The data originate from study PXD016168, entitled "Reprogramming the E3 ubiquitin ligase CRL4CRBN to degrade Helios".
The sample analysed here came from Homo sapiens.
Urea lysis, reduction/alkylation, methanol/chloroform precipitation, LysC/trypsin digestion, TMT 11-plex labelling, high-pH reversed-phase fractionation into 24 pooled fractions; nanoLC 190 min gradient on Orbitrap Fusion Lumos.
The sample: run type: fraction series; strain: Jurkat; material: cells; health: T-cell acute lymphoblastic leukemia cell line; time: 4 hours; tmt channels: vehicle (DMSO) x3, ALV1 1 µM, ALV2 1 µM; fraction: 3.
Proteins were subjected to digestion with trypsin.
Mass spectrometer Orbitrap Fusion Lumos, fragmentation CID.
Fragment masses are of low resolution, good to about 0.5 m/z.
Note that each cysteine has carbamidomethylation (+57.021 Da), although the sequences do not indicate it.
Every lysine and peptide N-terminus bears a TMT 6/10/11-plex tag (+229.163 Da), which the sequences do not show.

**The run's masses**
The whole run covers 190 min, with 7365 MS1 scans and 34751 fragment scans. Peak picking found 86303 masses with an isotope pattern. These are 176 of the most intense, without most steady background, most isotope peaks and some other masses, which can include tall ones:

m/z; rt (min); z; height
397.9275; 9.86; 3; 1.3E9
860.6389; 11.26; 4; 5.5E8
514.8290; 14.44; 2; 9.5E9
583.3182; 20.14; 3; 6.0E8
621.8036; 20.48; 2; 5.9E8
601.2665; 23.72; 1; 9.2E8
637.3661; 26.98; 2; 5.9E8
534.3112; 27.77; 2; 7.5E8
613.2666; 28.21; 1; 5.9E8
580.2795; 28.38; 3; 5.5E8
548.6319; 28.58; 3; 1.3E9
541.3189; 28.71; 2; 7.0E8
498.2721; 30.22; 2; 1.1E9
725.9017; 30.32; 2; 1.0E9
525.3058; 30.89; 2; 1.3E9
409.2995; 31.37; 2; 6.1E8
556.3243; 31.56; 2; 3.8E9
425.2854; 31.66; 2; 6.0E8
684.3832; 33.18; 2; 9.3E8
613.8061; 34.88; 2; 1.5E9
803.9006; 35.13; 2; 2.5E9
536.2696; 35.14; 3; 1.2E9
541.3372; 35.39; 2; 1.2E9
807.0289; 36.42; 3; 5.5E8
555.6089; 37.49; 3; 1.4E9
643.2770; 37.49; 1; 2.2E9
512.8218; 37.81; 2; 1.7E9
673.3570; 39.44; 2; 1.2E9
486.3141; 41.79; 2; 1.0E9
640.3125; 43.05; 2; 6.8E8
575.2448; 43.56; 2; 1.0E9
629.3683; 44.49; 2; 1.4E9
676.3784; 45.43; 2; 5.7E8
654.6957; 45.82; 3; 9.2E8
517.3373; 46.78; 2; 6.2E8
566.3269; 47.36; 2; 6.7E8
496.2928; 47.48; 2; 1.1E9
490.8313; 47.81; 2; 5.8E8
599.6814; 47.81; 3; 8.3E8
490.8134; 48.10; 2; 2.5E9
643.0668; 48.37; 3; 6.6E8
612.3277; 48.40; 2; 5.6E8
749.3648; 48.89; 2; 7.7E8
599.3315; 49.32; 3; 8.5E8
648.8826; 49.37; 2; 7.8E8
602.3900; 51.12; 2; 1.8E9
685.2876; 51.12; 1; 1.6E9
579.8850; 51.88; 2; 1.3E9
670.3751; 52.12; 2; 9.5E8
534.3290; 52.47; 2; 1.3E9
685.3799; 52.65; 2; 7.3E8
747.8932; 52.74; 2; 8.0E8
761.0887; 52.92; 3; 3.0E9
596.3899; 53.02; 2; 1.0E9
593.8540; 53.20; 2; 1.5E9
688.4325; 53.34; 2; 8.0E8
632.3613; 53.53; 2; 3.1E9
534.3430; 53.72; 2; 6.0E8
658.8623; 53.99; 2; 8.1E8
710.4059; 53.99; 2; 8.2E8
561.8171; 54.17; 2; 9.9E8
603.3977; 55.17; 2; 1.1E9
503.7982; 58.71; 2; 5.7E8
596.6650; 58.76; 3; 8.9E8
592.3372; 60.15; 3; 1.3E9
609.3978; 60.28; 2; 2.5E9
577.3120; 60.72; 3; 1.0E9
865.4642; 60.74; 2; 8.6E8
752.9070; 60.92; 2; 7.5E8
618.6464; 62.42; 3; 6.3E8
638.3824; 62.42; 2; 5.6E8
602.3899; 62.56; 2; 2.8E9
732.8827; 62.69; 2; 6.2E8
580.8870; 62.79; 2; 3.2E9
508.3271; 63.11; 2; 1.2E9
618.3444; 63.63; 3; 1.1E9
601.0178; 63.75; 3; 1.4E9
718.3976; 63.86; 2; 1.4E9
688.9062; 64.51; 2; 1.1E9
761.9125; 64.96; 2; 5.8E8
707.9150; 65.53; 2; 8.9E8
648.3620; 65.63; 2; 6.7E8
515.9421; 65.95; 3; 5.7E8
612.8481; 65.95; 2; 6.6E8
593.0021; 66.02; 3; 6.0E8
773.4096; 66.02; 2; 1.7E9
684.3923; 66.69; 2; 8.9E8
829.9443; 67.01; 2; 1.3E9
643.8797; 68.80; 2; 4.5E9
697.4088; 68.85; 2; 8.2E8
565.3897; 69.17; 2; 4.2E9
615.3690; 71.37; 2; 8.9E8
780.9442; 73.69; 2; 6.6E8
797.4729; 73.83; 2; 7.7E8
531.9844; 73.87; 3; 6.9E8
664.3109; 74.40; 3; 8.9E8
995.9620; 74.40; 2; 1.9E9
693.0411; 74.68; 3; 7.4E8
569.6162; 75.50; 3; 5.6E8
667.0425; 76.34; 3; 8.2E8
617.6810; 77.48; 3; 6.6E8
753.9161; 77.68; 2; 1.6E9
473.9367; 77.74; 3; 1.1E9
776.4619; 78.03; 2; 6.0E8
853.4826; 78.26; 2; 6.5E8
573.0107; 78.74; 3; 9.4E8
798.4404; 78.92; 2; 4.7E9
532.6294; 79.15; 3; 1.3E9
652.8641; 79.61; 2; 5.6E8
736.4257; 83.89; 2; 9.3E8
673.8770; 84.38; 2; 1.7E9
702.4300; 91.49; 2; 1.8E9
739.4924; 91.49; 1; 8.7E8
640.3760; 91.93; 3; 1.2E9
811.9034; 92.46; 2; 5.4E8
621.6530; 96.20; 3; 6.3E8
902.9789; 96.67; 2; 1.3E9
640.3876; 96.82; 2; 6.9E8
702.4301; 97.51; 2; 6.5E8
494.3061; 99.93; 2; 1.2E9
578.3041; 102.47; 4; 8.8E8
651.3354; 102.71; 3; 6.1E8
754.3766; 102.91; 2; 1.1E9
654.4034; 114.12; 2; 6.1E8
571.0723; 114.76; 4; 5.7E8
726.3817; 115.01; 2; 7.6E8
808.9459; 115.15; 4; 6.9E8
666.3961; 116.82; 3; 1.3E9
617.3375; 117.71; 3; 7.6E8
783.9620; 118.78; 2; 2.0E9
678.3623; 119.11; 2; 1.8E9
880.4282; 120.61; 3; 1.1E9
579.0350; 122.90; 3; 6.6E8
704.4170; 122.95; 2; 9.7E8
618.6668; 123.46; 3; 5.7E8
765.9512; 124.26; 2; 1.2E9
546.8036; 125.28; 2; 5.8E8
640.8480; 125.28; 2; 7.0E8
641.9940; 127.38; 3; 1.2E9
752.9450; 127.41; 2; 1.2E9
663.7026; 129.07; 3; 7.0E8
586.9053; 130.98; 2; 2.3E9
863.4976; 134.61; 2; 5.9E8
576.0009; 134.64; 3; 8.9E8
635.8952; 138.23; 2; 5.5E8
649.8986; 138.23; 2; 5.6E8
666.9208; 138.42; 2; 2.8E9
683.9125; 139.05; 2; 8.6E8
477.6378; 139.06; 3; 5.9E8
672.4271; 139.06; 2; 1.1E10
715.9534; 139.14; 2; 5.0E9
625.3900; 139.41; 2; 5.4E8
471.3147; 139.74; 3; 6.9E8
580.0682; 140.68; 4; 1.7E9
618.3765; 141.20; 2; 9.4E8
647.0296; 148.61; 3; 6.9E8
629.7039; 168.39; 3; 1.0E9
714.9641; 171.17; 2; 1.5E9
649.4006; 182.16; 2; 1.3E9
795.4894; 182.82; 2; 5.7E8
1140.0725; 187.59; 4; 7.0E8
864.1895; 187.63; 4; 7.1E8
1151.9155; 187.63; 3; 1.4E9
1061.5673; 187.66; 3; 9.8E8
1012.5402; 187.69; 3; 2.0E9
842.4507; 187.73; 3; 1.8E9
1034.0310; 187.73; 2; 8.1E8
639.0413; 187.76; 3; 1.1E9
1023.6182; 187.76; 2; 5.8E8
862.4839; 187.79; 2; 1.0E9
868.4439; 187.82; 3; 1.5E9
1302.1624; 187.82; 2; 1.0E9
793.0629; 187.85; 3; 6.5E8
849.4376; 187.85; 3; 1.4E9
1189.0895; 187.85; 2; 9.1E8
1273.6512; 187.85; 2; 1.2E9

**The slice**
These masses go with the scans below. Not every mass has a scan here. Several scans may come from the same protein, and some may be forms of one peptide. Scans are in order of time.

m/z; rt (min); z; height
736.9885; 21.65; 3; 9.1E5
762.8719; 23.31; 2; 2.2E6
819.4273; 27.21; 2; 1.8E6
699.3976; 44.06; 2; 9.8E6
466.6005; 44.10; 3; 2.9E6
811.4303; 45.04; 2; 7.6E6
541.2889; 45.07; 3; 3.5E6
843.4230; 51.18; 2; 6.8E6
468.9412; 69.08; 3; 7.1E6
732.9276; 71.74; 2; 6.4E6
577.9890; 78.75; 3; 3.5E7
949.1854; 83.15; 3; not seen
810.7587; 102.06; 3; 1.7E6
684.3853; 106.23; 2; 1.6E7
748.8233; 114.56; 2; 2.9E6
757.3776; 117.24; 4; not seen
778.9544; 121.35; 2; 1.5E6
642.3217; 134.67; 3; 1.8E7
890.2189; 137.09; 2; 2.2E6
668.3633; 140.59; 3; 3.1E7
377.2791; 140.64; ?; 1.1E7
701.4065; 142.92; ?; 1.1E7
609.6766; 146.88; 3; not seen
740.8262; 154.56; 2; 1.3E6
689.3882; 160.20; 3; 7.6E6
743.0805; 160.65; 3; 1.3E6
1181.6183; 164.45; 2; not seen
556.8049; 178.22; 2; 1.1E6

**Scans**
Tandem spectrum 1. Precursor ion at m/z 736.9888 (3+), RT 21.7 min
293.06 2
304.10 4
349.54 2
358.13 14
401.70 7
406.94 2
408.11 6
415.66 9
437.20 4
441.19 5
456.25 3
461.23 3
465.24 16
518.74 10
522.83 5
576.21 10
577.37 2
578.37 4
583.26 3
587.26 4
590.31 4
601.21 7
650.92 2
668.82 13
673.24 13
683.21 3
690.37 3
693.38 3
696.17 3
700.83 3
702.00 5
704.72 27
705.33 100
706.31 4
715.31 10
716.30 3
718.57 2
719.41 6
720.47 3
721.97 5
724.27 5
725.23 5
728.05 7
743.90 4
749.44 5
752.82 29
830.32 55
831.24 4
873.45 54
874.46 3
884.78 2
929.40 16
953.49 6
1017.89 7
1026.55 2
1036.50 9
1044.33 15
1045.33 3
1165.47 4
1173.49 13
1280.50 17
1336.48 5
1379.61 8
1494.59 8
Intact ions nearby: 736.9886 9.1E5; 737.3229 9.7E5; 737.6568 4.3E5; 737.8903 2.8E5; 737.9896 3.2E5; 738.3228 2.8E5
Annotation: {"y2 +ER": 304.10, "y3 +H": 441.19, "y4 +C": 601.21, "y5 +N": 715.31, "y5 2+": 358.13, "y6 +N[+0.9840]": 830.32, "y6 2+": 415.66, "y7 +V": 929.40, "y7 2+": 465.24, "y8 +D": 1044.33, "y8 2+": 522.83, "y9 +E": 1173.49, "y9 2+": 587.26, "y10 +Y": 1336.48, "y10 2+": 668.82, "y11 2+ +A": 704.72, "y12 2+ +P": 752.82, "b3 +CVT": 590.31, "b4 +D": 705.33, "b6 +PA": 873.45, "b7 +Y": 1036.50, "b7 2+": 518.74, "b8 +E": 1165.47, "b9 +D": 1280.50, "b10 +V": 1379.61, "b10 2+": 690.37, "b11 +N[+0.9840]": 1494.59, "b13 2+ +NC": 884.78, "b14 2+ +H": 953.49, "b15 2+ +E": 1017.89, "a2": 461.23, "b4 13C": 706.31, "y5 13C": 716.30, "y6 13C": 831.24, "b6 13C": 874.46, "y8 13C": 1045.33}
Matches:
1. CVTDPAYEDVN[+0.9840]NCHER, 0.95

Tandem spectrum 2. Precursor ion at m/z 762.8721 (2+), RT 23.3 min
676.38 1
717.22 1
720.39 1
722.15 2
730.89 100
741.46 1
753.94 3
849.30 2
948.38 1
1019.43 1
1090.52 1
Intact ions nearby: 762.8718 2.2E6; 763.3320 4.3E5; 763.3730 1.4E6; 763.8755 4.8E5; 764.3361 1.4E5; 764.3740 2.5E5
Annotation: {"b5": 849.30, "b6 +V": 948.38, "b7 +A": 1019.43, "b8 +A": 1090.52, "parent-H2O 2+": 753.94}
Matches:
1. CSNEEVAAM[+15.9949]IR, 0.90

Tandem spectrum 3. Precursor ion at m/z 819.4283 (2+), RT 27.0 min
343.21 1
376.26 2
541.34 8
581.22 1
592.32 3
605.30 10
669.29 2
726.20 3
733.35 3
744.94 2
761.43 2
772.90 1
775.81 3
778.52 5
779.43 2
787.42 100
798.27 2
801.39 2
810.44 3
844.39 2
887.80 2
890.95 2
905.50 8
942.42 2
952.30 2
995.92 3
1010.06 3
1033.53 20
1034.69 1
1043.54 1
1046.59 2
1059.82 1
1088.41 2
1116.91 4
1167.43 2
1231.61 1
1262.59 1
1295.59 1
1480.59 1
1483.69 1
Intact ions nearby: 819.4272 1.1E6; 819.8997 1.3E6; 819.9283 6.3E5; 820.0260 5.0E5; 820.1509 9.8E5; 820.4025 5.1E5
Annotation: {"y1 +K": 376.26, "y3 +SE": 592.32, "y6 +PSE": 905.50, "y8 +GA": 1033.53, "b3 +LM[+15.9949]D": 605.30, "b5 +GA": 733.35, "b10": 1262.59, "parent-H2O 2+": 810.44, "y8 13C": 1034.69}
Matches:
1. LM[+15.9949]DGAPSESEK, 0.99

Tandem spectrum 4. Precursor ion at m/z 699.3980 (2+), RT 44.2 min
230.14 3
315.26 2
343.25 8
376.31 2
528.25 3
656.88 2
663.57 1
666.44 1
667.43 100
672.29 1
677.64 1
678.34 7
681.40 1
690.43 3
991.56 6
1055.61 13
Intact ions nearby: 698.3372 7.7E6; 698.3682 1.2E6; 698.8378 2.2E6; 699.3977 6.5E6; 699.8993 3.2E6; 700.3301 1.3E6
Annotation: {"y1 +K": 376.31, "y7": 1055.61, "y7 2+": 528.25, "b1 +L": 343.25, "a1": 315.26}
Matches:
1. LPSYGM[+15.9949]QK, 0.90

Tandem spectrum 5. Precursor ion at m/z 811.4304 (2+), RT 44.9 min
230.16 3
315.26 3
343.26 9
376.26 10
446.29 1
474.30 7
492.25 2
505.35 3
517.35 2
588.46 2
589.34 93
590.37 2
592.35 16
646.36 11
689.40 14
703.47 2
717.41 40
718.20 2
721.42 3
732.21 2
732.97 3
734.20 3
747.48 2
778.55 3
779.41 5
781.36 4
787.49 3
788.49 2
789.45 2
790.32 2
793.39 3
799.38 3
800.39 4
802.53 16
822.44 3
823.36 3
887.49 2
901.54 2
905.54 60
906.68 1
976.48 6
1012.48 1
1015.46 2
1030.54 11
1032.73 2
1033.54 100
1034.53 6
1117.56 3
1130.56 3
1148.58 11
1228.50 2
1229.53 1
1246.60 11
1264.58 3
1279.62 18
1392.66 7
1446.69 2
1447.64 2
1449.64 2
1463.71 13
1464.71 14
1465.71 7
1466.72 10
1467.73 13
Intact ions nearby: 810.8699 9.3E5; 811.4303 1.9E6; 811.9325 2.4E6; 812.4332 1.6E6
Relative to scan 3, this peptide measures about 16.00 Da lighter. The peaks in common include that scan's y1, y3, y6 and y8. Moved by the same mass: that scan's b3 to 589.34, b5 to 717.41, b10 to 1246.60.
Annotation: {"y1 +K": 376.26, "y2 +E": 505.35, "y3 +S": 592.35, "y4 +E": 721.42, "y6 +PS": 905.54, "y7 +A": 976.48, "y8 +G": 1033.54, "y8 2+": 517.35, "y9 +D": 1148.58, "y10 +M": 1279.62, "b1 +L": 343.26, "b2 +M": 474.30, "b3 +D": 589.34, "b4 +G": 646.36, "b5 +A": 717.41, "b7 +PS": 901.54, "b8 +E": 1030.54, "b9 +S": 1117.56, "b10 +E": 1246.60, "y6-H2O": 887.49, "y8-H2O": 1015.46, "y9-H2O": 1130.56, "b8-H2O": 1012.48, "a1": 315.26, "a2": 446.29, "a5": 689.40, "parent-H2O 2+": 802.53, "b3 13C": 590.37, "y6 13C": 906.68, "y8 13C": 1034.53}
Matches:
1. LMDGAPSESEK, 0.99

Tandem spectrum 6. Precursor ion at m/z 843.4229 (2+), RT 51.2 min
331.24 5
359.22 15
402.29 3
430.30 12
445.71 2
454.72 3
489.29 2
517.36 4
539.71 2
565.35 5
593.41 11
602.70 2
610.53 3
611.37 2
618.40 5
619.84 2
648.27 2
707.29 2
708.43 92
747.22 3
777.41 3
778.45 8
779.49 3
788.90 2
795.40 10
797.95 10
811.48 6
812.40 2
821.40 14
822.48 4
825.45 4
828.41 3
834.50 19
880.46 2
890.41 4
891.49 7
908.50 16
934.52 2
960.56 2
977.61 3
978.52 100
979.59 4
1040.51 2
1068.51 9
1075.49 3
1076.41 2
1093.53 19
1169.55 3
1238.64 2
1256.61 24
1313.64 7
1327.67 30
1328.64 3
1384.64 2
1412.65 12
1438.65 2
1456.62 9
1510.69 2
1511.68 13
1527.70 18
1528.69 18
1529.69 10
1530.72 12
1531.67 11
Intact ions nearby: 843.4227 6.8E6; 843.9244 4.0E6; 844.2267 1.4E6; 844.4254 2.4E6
Annotation: {"y5": 517.36, "y6 +T": 618.40, "y7 +C": 778.45, "y8 +L": 891.49, "y9 +S": 978.52, "y10 +D": 1093.53, "y12 +AY": 1327.67, "b1 +E": 359.22, "b3 +AY": 593.41, "b4 +D": 708.43, "b5 +S": 795.40, "b6 +L": 908.50, "b7 +C": 1068.51, "b8 +T": 1169.55, "b10 +SG": 1313.64, "b11 +V": 1412.65, "b12 +V": 1511.68, "y9-H2O": 960.56, "y10-H2O": 1075.49, "b5-H2O": 777.41, "b6-H2O": 890.41, "a1": 331.24, "a2": 402.29, "a3": 565.35, "a6": 880.46, "b2 or y4": 430.30, "y11 or b9": 1256.61, "parent-H2O 2+": 834.50, "y7 13C": 779.49, "y9 13C": 979.59, "y12 13C": 1328.64}
Matches:
1. EAYDSLCTSGVVR, 0.99

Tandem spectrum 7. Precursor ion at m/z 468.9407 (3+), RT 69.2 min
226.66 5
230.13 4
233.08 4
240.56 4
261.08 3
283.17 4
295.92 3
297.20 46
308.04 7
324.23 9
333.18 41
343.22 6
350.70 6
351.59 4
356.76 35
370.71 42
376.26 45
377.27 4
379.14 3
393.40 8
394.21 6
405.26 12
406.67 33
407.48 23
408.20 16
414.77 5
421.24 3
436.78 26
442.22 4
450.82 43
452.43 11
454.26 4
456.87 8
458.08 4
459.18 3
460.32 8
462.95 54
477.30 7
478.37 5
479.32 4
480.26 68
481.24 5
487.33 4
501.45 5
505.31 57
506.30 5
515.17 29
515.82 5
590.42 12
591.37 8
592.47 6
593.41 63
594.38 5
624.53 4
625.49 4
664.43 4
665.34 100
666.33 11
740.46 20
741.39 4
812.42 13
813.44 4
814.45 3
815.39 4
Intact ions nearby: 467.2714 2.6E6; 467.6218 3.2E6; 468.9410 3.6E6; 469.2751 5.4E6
Annotation: {"y1 +K": 376.26, "y2 +E": 505.31, "y3 +C": 665.34, "y3 2+": 333.18, "y4 +F": 812.42, "y4 2+": 406.67, "b1 +L": 343.22, "b2 +H": 480.26, "b3 +L": 593.41, "b3 2+": 297.20, "b4 +F": 740.46, "b4 2+": 370.71, "b5 2+ +C": 450.82, "b6 2+ +E": 515.17, "y2-H2O": 487.33, "parent-H2O 3+": 462.95, "y1 13C": 377.27, "b2 13C": 481.24, "b3 13C": 594.38, "y3 13C": 666.33, "b4 13C": 741.39, "y4 13C": 813.44}
Matches:
1. LHLFCEK, 0.99

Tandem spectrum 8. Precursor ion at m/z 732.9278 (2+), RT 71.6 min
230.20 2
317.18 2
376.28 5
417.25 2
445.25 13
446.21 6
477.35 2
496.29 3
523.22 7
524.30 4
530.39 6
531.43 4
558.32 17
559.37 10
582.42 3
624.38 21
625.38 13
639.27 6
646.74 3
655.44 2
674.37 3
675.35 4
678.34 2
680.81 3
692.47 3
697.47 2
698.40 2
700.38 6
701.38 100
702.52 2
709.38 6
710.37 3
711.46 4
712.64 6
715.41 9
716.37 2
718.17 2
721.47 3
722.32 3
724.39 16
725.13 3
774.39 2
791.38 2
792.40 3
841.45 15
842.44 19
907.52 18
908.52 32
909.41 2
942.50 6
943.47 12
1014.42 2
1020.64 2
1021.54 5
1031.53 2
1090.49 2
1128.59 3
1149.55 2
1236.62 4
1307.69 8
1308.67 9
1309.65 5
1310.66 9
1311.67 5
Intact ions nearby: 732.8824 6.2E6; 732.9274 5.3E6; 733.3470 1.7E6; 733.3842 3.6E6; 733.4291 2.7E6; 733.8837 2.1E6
Annotation: {"y1 +K": 376.28, "y2 +T": 477.35, "y3 +F": 624.38, "y6 +PAD": 907.52, "y7 +L": 1020.64, "b1 +S": 317.18, "b2 +Q": 445.25, "b3 +L": 558.32, "b4 +P": 655.44, "b6 +AD": 841.45, "y4-H2O": 721.47, "y5-H2O": 792.40, "b5-NH3": 709.38, "a2": 417.25, "a3": 530.39, "b5-NH3 13C": 710.37}
Matches:
1. SQLPADFTK, 0.98

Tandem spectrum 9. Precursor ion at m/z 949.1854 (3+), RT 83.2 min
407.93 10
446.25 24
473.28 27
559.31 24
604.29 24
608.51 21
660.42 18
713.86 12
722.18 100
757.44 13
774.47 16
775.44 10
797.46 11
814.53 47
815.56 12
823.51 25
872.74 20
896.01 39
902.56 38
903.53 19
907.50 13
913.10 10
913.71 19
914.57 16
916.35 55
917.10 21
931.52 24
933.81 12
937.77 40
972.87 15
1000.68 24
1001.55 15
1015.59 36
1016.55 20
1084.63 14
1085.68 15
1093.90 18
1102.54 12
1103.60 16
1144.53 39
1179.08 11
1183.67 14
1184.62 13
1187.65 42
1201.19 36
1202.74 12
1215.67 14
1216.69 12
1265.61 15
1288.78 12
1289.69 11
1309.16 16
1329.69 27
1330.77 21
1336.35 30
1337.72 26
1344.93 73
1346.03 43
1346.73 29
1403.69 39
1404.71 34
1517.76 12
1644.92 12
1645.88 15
Annotation: {"y2 +PK": 473.28, "y5 +GAR": 757.44, "y6 +G": 814.53, "y6 2+": 407.93, "y7 +V": 913.71, "y8 +S": 1000.68, "y10 +SQ": 1215.67, "y10 2+": 608.51, "y11 +N": 1329.69, "y12 2+ +I": 722.18, "y14 +SD": 1644.92, "y15 2+ +V": 872.74, "y16 2+ +S": 916.35, "y17 2+ +L": 972.87, "y19 2+ +NQ": 1093.90, "y20 2+ +T": 1144.53, "y22 2+ +EI": 1265.61, "b2 +SE": 446.25, "b3 +I": 559.31, "b4 +T": 660.42, "b5 +N": 774.47, "b6 +Q": 902.56, "b7 +L": 1015.59, "b8 +S": 1102.54, "b10 +VS": 1288.78, "b11 +D": 1403.69, "y6-NH3": 797.46, "b9-H2O": 1183.67, "b8-H2O or y19-H2O 2+": 1084.63, "b5 13C": 775.44, "y6 13C": 815.56, "b6 13C": 903.53, "y8 13C": 1001.55, "y10 13C": 1216.69, "b10 13C": 1289.69, "y11 13C": 1330.77, "b11 13C": 1404.71, "y14 13C": 1645.88}
Matches:
1. SEITNQLSVSDINSQSVGGARPK, 0.99

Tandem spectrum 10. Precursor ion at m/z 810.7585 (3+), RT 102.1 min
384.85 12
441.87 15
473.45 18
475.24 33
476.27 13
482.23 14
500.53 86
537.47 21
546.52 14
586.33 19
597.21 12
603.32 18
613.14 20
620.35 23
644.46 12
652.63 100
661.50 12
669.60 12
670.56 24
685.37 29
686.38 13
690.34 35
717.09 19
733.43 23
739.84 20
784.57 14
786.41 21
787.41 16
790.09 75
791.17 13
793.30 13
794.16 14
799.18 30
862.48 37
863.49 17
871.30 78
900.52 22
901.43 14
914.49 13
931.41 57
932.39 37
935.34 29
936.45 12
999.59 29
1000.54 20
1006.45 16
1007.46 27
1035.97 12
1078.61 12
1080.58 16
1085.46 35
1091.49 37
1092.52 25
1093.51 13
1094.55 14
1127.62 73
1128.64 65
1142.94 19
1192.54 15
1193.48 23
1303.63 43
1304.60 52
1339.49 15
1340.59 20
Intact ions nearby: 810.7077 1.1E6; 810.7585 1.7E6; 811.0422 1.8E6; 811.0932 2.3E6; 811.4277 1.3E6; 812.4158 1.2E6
Annotation: {"y5": 475.24, "y6 +Q": 603.32, "y7 +S": 690.34, "y9 +NM": 935.34, "y10 +A": 1006.45, "y13 +PLS": 1303.63, "y13 2+": 652.63, "b3 +DLQ": 586.33, "b4 +V": 685.37, "b5 +T": 786.41, "b6 +N": 900.52, "b7 +V": 999.59, "b8 +Q": 1127.62, "b10 2+ +PL": 669.60, "b14 2+": 871.30, "b17 2+ +SQG": 1007.46, "b18 2+ +G": 1035.97, "b19 2+ +V": 1085.46, "y5 13C": 476.27, "b4 13C": 686.38, "b6 13C": 901.43, "y9 13C": 936.45, "b7 13C": 1000.54}
Matches:
1. DLQVTNVQPLSANMSQGGVSR, 0.99

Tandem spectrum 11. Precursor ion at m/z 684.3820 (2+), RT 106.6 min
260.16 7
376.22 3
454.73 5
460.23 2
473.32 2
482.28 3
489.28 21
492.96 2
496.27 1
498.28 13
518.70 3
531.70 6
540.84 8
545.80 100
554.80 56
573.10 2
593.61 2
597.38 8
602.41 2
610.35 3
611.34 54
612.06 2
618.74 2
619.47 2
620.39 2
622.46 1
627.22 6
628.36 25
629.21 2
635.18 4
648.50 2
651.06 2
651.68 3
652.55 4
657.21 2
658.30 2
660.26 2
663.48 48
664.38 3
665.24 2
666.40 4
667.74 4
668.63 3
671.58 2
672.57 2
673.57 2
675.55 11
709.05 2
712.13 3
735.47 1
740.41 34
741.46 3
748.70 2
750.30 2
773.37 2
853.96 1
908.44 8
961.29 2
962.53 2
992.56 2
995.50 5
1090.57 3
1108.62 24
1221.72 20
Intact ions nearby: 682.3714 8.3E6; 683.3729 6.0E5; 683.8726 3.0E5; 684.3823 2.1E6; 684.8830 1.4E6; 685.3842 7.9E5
Annotation: {"y2 +IQ": 260.16, "y4 +SL": 460.23, "y6 +PA": 628.36, "b3 +HEM": 627.22, "b4 +L": 740.41, "b6 +PA": 908.44, "b7 +S": 995.50, "b7 2+": 498.28, "b8 +L": 1108.62, "b8 2+": 554.80, "b9 +I": 1221.72, "y6-H2O": 610.35, "b7-H2O 2+": 489.28, "b8-H2O": 1090.57, "b8-H2O 2+": 545.80, "b9 2+ or y6-NH3": 611.34, "parent-H2O 2+": 675.55, "y6 13C": 629.21}
Matches:
1. HEMLPASLIQ, 0.99

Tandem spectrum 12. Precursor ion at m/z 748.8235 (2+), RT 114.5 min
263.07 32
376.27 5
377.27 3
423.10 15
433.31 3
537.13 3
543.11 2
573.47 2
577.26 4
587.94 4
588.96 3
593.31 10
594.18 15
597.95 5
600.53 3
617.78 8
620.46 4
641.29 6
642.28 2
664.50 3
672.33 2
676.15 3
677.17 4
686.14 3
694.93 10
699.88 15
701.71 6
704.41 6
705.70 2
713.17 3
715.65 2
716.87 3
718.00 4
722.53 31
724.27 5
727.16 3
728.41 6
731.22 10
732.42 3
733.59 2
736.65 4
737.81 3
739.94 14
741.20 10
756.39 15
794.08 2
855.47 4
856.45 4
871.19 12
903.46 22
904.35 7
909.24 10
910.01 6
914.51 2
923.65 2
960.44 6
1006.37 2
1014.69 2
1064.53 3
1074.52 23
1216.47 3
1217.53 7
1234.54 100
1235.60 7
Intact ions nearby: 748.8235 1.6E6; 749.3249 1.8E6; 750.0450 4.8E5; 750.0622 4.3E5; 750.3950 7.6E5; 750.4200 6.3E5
Annotation: {"y2 +PM[+15.9949]": 263.07, "y3 +C": 423.10, "y4 +N": 537.13, "y5 +G": 594.18, "y6 +F": 741.20, "b1 +F": 377.27, "b3 +SE": 593.31, "b4 +Y": 756.39, "b5 +F": 903.46, "b6 +G": 960.44, "b7 +N": 1074.52, "b8 +C": 1234.54, "y5-NH3": 577.26, "y6-NH3": 724.27, "b8-H2O": 1216.47, "b8-NH3": 1217.53, "a4": 728.41, "parent-H2O 2+": 739.94, "b8 13C": 1235.60}
Matches:
1. FSEYFGNCPM[+15.9949], 0.99

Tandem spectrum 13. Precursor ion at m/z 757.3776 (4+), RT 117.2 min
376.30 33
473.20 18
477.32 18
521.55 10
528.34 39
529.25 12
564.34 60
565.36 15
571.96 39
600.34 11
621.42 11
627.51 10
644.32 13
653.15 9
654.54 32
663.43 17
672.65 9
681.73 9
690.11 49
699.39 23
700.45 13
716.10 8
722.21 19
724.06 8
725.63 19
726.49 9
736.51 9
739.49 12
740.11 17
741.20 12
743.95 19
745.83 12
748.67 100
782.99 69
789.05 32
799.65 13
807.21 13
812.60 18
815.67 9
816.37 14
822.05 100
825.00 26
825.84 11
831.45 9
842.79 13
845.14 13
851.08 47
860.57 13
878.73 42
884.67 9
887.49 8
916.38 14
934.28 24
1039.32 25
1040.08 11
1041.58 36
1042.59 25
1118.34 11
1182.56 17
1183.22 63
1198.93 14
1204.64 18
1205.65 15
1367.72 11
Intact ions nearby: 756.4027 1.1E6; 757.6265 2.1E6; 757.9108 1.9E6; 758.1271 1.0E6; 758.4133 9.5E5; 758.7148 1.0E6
Annotation: {"y1 +K": 376.30, "y2 +T": 477.32, "y3 +S": 564.34, "y4 +V": 663.43, "y13 2+": 825.00, "y15 2+ +FA": 934.28, "b6": 887.49, "b16 2+": 1039.32, "y10 2+ or b9 2+": 654.54, "y14 2+ or b13 2+": 860.57, "b18 2+ or y18-H2O 2+": 1118.34, "y3 13C": 565.36}
Matches:
1. ESEAQISWFAPEDHGYGTEVSTK, 0.99

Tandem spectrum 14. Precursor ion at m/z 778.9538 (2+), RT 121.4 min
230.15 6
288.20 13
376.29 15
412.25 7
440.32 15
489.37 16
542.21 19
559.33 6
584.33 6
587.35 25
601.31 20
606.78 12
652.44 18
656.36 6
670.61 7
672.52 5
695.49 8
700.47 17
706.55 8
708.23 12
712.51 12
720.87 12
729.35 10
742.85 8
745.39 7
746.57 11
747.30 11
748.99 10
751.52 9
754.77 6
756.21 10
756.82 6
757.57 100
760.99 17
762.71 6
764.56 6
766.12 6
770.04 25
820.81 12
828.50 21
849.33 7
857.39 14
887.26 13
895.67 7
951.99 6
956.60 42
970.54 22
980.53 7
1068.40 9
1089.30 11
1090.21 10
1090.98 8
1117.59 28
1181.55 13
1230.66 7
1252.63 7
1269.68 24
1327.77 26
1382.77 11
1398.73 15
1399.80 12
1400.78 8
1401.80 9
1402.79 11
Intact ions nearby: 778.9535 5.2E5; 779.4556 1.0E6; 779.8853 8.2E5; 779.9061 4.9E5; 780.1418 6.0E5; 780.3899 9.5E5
Annotation: {"y2 +LR": 288.20, "y5 +PSE": 601.31, "y6 +Q": 729.35, "y7 +Q": 857.39, "y8 +L": 970.54, "y9 +F": 1117.59, "y10 +L": 1230.66, "b2 +PL": 440.32, "b3 +F": 587.35, "b4 +L": 700.47, "b5 +Q": 828.50, "b6 +Q": 956.60, "b9 +PSE": 1269.68, "b10 +L": 1382.77, "y5-NH3": 584.33, "b9-NH3": 1252.63, "a2": 412.25, "a4": 672.52, "parent-H2O 2+": 770.04}
Matches:
1. PLFLQQPSELR, 0.99

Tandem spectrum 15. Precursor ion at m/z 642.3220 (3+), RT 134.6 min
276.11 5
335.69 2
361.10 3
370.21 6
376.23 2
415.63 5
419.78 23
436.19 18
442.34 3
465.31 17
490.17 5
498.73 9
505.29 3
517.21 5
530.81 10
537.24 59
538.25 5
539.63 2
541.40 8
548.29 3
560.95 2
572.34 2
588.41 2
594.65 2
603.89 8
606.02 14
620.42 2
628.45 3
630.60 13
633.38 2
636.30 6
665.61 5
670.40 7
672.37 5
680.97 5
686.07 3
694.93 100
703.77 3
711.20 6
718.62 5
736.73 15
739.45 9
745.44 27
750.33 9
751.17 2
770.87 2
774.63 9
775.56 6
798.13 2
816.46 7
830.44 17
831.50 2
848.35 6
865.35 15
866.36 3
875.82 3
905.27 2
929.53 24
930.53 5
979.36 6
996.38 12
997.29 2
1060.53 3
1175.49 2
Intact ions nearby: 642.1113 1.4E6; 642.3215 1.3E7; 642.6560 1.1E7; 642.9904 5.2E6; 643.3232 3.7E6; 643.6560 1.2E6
Annotation: {"y1 +K": 376.23, "y3 +M[+15.9949]P": 620.42, "y6 +AHT": 929.53, "y6 2+": 465.31, "y7 +M": 1060.53, "y7 2+": 530.81, "y10 2+ +QAF": 703.77, "b5": 865.35, "b6 +M": 996.38, "b6 2+": 498.73, "y10-H2O 2+": 694.93, "b5-NH3": 848.35, "b5 13C": 866.36, "y6 13C": 930.53, "b6 13C": 997.29}
Matches:
1. ECQAFMAHTM[+15.9949]PK, 0.50

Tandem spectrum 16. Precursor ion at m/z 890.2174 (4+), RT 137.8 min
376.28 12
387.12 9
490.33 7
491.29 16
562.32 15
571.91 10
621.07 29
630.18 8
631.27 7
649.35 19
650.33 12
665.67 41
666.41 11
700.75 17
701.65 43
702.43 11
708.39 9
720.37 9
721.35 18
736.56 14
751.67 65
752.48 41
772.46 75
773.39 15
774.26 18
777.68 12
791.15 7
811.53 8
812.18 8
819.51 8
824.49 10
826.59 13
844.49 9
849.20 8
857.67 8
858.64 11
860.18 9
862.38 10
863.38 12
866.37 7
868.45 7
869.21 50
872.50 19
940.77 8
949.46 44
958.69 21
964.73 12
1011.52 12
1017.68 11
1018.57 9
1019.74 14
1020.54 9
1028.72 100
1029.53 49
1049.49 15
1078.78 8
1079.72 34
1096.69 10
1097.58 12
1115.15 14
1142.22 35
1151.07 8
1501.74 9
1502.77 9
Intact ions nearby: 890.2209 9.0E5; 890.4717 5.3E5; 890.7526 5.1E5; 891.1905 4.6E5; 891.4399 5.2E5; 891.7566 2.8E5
Annotation: none
Matches: unknown

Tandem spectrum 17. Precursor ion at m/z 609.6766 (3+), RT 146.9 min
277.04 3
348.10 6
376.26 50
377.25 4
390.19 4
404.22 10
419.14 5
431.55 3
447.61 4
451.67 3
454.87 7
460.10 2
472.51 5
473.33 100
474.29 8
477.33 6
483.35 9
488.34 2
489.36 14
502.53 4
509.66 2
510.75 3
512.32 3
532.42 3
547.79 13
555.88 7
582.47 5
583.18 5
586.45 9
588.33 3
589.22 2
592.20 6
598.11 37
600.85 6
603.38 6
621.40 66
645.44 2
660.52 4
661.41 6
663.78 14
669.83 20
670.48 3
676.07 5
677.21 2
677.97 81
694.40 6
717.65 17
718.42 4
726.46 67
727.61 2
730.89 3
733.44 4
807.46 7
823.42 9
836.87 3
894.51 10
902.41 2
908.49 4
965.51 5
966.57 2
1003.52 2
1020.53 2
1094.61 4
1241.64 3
Annotation: {"y1 +K": 376.26, "y2 +P": 473.33, "y3 +I": 586.45, "y4 +M[+15.9949]": 733.44, "b4": 660.52, "b5 +Y": 823.42, "b6 +A": 894.51, "b7 +A": 965.51, "b7 2+": 483.35, "b8 +E": 1094.61, "b8 2+": 547.79, "b9 +M[+15.9949]": 1241.64, "b9 2+": 621.40, "b10 2+ +I": 677.97, "b11 2+ +P": 726.46, "b11-H2O 2+": 717.65, "y1 13C": 377.25, "y2 13C": 474.29, "b7 13C": 966.57}
Matches:
1. SVMLYAAEM[+15.9949]IPK, 0.99

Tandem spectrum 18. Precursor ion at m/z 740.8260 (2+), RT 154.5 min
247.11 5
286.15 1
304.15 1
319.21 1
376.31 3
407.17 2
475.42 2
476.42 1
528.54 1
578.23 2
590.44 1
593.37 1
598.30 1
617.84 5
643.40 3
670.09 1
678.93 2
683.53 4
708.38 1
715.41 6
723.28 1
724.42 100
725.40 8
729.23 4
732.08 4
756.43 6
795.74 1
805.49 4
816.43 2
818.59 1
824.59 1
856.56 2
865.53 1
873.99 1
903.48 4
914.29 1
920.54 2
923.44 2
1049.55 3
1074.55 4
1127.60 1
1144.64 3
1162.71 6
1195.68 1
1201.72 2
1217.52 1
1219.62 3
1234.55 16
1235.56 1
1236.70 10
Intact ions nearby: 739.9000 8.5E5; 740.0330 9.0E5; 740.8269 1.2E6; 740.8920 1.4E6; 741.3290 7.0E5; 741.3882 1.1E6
Relative to scan 12, the neutral mass is about 15.99 Da lighter. Recurring here: scan 12's b4, b5, b7 and b8. Shifted by that mass: that scan's y2 to 247.11, y3 to 407.17.
Annotation: {"y2 +PM": 247.11, "y3 +C": 407.17, "b4": 756.43, "b5 +F": 903.48, "b7 +GN": 1074.55, "b8 +C": 1234.55, "parent-H2O 2+": 732.08, "b8 13C": 1235.56}
Matches:
1. FSEYFGNCPM, 0.99

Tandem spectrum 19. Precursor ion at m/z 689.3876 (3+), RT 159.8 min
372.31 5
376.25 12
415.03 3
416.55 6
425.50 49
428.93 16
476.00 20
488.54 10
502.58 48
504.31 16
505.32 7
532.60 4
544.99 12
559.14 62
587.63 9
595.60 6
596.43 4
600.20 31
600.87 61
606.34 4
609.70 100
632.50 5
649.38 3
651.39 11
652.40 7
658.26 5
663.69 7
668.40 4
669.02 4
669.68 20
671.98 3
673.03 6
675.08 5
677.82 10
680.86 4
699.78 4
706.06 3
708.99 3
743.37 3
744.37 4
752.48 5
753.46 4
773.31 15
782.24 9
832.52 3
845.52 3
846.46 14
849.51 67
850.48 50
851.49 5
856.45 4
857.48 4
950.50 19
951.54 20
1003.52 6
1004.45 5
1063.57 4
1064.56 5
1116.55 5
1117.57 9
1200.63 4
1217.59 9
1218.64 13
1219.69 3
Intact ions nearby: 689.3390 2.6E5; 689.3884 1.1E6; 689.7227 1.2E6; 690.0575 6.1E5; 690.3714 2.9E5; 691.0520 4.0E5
Annotation: {"y1 +K": 376.25, "y2 +Q": 504.31, "y3 +F": 651.39, "y4 +T": 752.48, "y5 +P": 849.51, "y5 2+": 425.50, "y6 +T": 950.50, "y6 2+": 476.00, "y7 +I": 1063.57, "b5": 743.37, "b5 2+": 372.31, "b6 +L": 856.45, "b6 2+": 428.93, "b7 +F": 1003.52, "b7 2+": 502.58, "b8 +I": 1116.55, "b8 2+": 559.14, "b9 +T": 1217.59, "b9 2+": 609.70, "b12 2+ +PTF": 782.24}
Matches:
1. DHGGFLFITPTFQK, 0.99

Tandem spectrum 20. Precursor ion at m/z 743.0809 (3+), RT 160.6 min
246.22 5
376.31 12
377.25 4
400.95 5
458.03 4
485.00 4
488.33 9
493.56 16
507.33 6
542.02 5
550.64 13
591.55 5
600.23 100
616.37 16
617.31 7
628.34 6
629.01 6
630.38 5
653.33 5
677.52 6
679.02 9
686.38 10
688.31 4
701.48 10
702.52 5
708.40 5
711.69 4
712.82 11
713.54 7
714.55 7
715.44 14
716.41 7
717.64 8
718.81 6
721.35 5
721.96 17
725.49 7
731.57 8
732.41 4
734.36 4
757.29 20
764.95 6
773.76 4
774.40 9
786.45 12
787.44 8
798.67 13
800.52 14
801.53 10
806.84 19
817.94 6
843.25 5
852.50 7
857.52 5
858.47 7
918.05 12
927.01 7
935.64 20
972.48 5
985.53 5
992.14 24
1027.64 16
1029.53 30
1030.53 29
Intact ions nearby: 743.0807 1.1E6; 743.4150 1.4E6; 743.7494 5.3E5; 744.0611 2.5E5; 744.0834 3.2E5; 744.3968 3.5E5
Annotation: {"y2 +AR": 246.22, "y4 +EL": 488.33, "y5 +Q": 616.37, "y6 +V": 715.44, "y7 +A": 786.45, "y8 +A": 857.52, "y9 +D": 972.48, "y10 +G": 1029.53, "b4": 630.38, "b5 +A": 701.48, "b6 +V": 800.52, "b8 +NA": 985.53, "b8 2+": 493.56, "b10 2+ +NV": 600.23, "b11 2+ +G": 628.34, "b14 2+ +DAA": 757.29, "b15 2+ +V": 806.84, "y5 13C": 617.31, "b5 13C": 702.52, "y6 13C": 716.41, "y7 13C": 787.44, "b6 13C": 801.53}
Matches:
1. SLSLAVNANVGDAAVQELAR, 0.99

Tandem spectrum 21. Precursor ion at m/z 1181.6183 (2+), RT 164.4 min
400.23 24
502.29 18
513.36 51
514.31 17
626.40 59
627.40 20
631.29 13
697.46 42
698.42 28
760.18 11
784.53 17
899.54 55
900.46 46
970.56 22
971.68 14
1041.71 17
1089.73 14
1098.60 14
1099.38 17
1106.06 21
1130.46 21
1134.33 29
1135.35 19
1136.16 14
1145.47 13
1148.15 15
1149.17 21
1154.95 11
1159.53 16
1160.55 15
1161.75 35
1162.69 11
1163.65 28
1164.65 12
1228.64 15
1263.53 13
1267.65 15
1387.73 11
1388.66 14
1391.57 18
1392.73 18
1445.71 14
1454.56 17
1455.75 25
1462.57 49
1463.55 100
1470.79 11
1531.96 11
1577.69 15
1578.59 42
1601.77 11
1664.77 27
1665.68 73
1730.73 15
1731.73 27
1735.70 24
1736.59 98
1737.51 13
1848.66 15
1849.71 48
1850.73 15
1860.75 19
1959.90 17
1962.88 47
Annotation: {"y4": 502.29, "y5 +E": 631.29, "y10": 1263.53, "y11 +Q": 1391.57, "y12 +A": 1462.57, "y13 +D": 1577.69, "y14 +S": 1664.77, "y15 +A": 1735.70, "b2 +AV": 400.23, "b3 +L": 513.36, "b4 +L": 626.40, "b5 +A": 697.46, "b6 +S": 784.53, "b7 +D": 899.54, "b8 +A": 970.56, "b9 +Q": 1098.60, "b11 +EC": 1387.73, "b13 +TL": 1601.77, "b14 +E": 1730.73, "y12-NH3": 1445.71, "b12-H2O": 1470.79, "b3 13C": 514.31, "b4 13C": 627.40, "b8 13C": 971.68, "y11 13C": 1392.73}
Matches:
1. AVLLASDAQECTLEEVVER selected as M+1, 0.95

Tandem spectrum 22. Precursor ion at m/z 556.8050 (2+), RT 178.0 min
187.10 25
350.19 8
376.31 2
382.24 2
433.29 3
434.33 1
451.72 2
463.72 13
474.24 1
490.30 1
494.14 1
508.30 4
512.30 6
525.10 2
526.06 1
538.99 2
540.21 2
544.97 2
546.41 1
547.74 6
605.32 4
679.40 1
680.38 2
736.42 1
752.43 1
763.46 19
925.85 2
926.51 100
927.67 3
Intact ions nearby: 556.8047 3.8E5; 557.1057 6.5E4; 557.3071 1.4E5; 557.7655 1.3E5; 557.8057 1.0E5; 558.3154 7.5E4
Annotation: {"y2 +PA": 187.10, "y3 +Y": 350.19, "b2 +FI": 490.30, "b4 +CI": 763.46, "b5 +Y": 926.51, "y5-H2O": 605.32, "parent-H2O 2+": 547.74, "b5 13C": 927.67}
Matches:
1. FICIYPA, 0.99

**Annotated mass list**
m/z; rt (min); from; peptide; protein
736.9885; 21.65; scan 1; CVTDPAYEDVN[+0.9840]NCHER; XAB2
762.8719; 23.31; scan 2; CSNEEVAAM[+15.9949]IR; INF2
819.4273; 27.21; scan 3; LM[+15.9949]DGAPSESEK; SMYD3
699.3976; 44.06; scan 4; LPSYGM[+15.9949]QK; DHX36
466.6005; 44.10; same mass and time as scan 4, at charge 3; LPSYGM[+15.9949]QK; DHX36
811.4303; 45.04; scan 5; LMDGAPSESEK; SMYD3
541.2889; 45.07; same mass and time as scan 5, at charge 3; LMDGAPSESEK; SMYD3
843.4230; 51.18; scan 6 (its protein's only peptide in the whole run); EAYDSLCTSGVVR; NPRL3 (rests on one peptide)
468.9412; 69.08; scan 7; LHLFCEK; TRIM21
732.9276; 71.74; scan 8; SQLPADFTK; a variant or close relative of RAPGEF6
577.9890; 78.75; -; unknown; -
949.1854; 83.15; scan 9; SEITNQLSVSDINSQSVGGARPK; ZFYVE16
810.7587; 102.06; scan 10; DLQVTNVQPLSANMSQGGVSR; HIVEP1
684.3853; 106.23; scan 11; HEMLPASLIQ; PGD
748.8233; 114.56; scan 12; FSEYFGNCPM[+15.9949]; DHX36
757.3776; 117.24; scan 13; ESEAQISWFAPEDHGYGTEVSTK; DHX36
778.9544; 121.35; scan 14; PLFLQQPSELR; HIVEP1
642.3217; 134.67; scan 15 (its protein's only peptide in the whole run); ECQAFMAHTM[+15.9949]PK (uncertain); TAS1R1, if the peptide is right (rests on one peptide)
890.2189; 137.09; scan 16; unknown; -
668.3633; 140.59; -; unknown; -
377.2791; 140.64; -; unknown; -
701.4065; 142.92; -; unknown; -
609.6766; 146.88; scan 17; SVMLYAAEM[+15.9949]IPK; SRP19
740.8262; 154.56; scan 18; FSEYFGNCPM; DHX36
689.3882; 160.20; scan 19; DHGGFLFITPTFQK; ZFYVE16
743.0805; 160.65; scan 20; SLSLAVNANVGDAAVQELAR; FBXL15
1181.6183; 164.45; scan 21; AVLLASDAQECTLEEVVER selected as M+1; INF2
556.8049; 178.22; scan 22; FICIYPA; SRP19

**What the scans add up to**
- Scans 2 and 21: 2 peptides of Inverted formin-2 (INF2, Q27J81). These scans cover residues 322-340 and 650-660 of its 1249 residues.
- Scans 4, 12, 13 and 18: 3 peptides of ATP-dependent DNA/RNA helicase DHX36 (DHX36, Q9H2U1). These scans cover residues 109-131, 207-214 and 374-383 of its 1008 residues.
- Scans 9 and 19: 2 peptides of Zinc finger FYVE domain-containing protein 16 (ZFYVE16, Q7Z3T8). These scans cover residues 628-650 and 1148-1161 of its 1539 residues.
- Scans 10 and 14: 2 peptides of Zinc finger protein 40 (HIVEP1, P15822). These scans cover residues 134-144 and 595-615 of its 2718 residues.
- Scans 17 and 22: 2 peptides of Signal recognition particle 19 kDa protein (SRP19, P09132). These scans cover residues 15-21 and 103-114 of its 144 residues.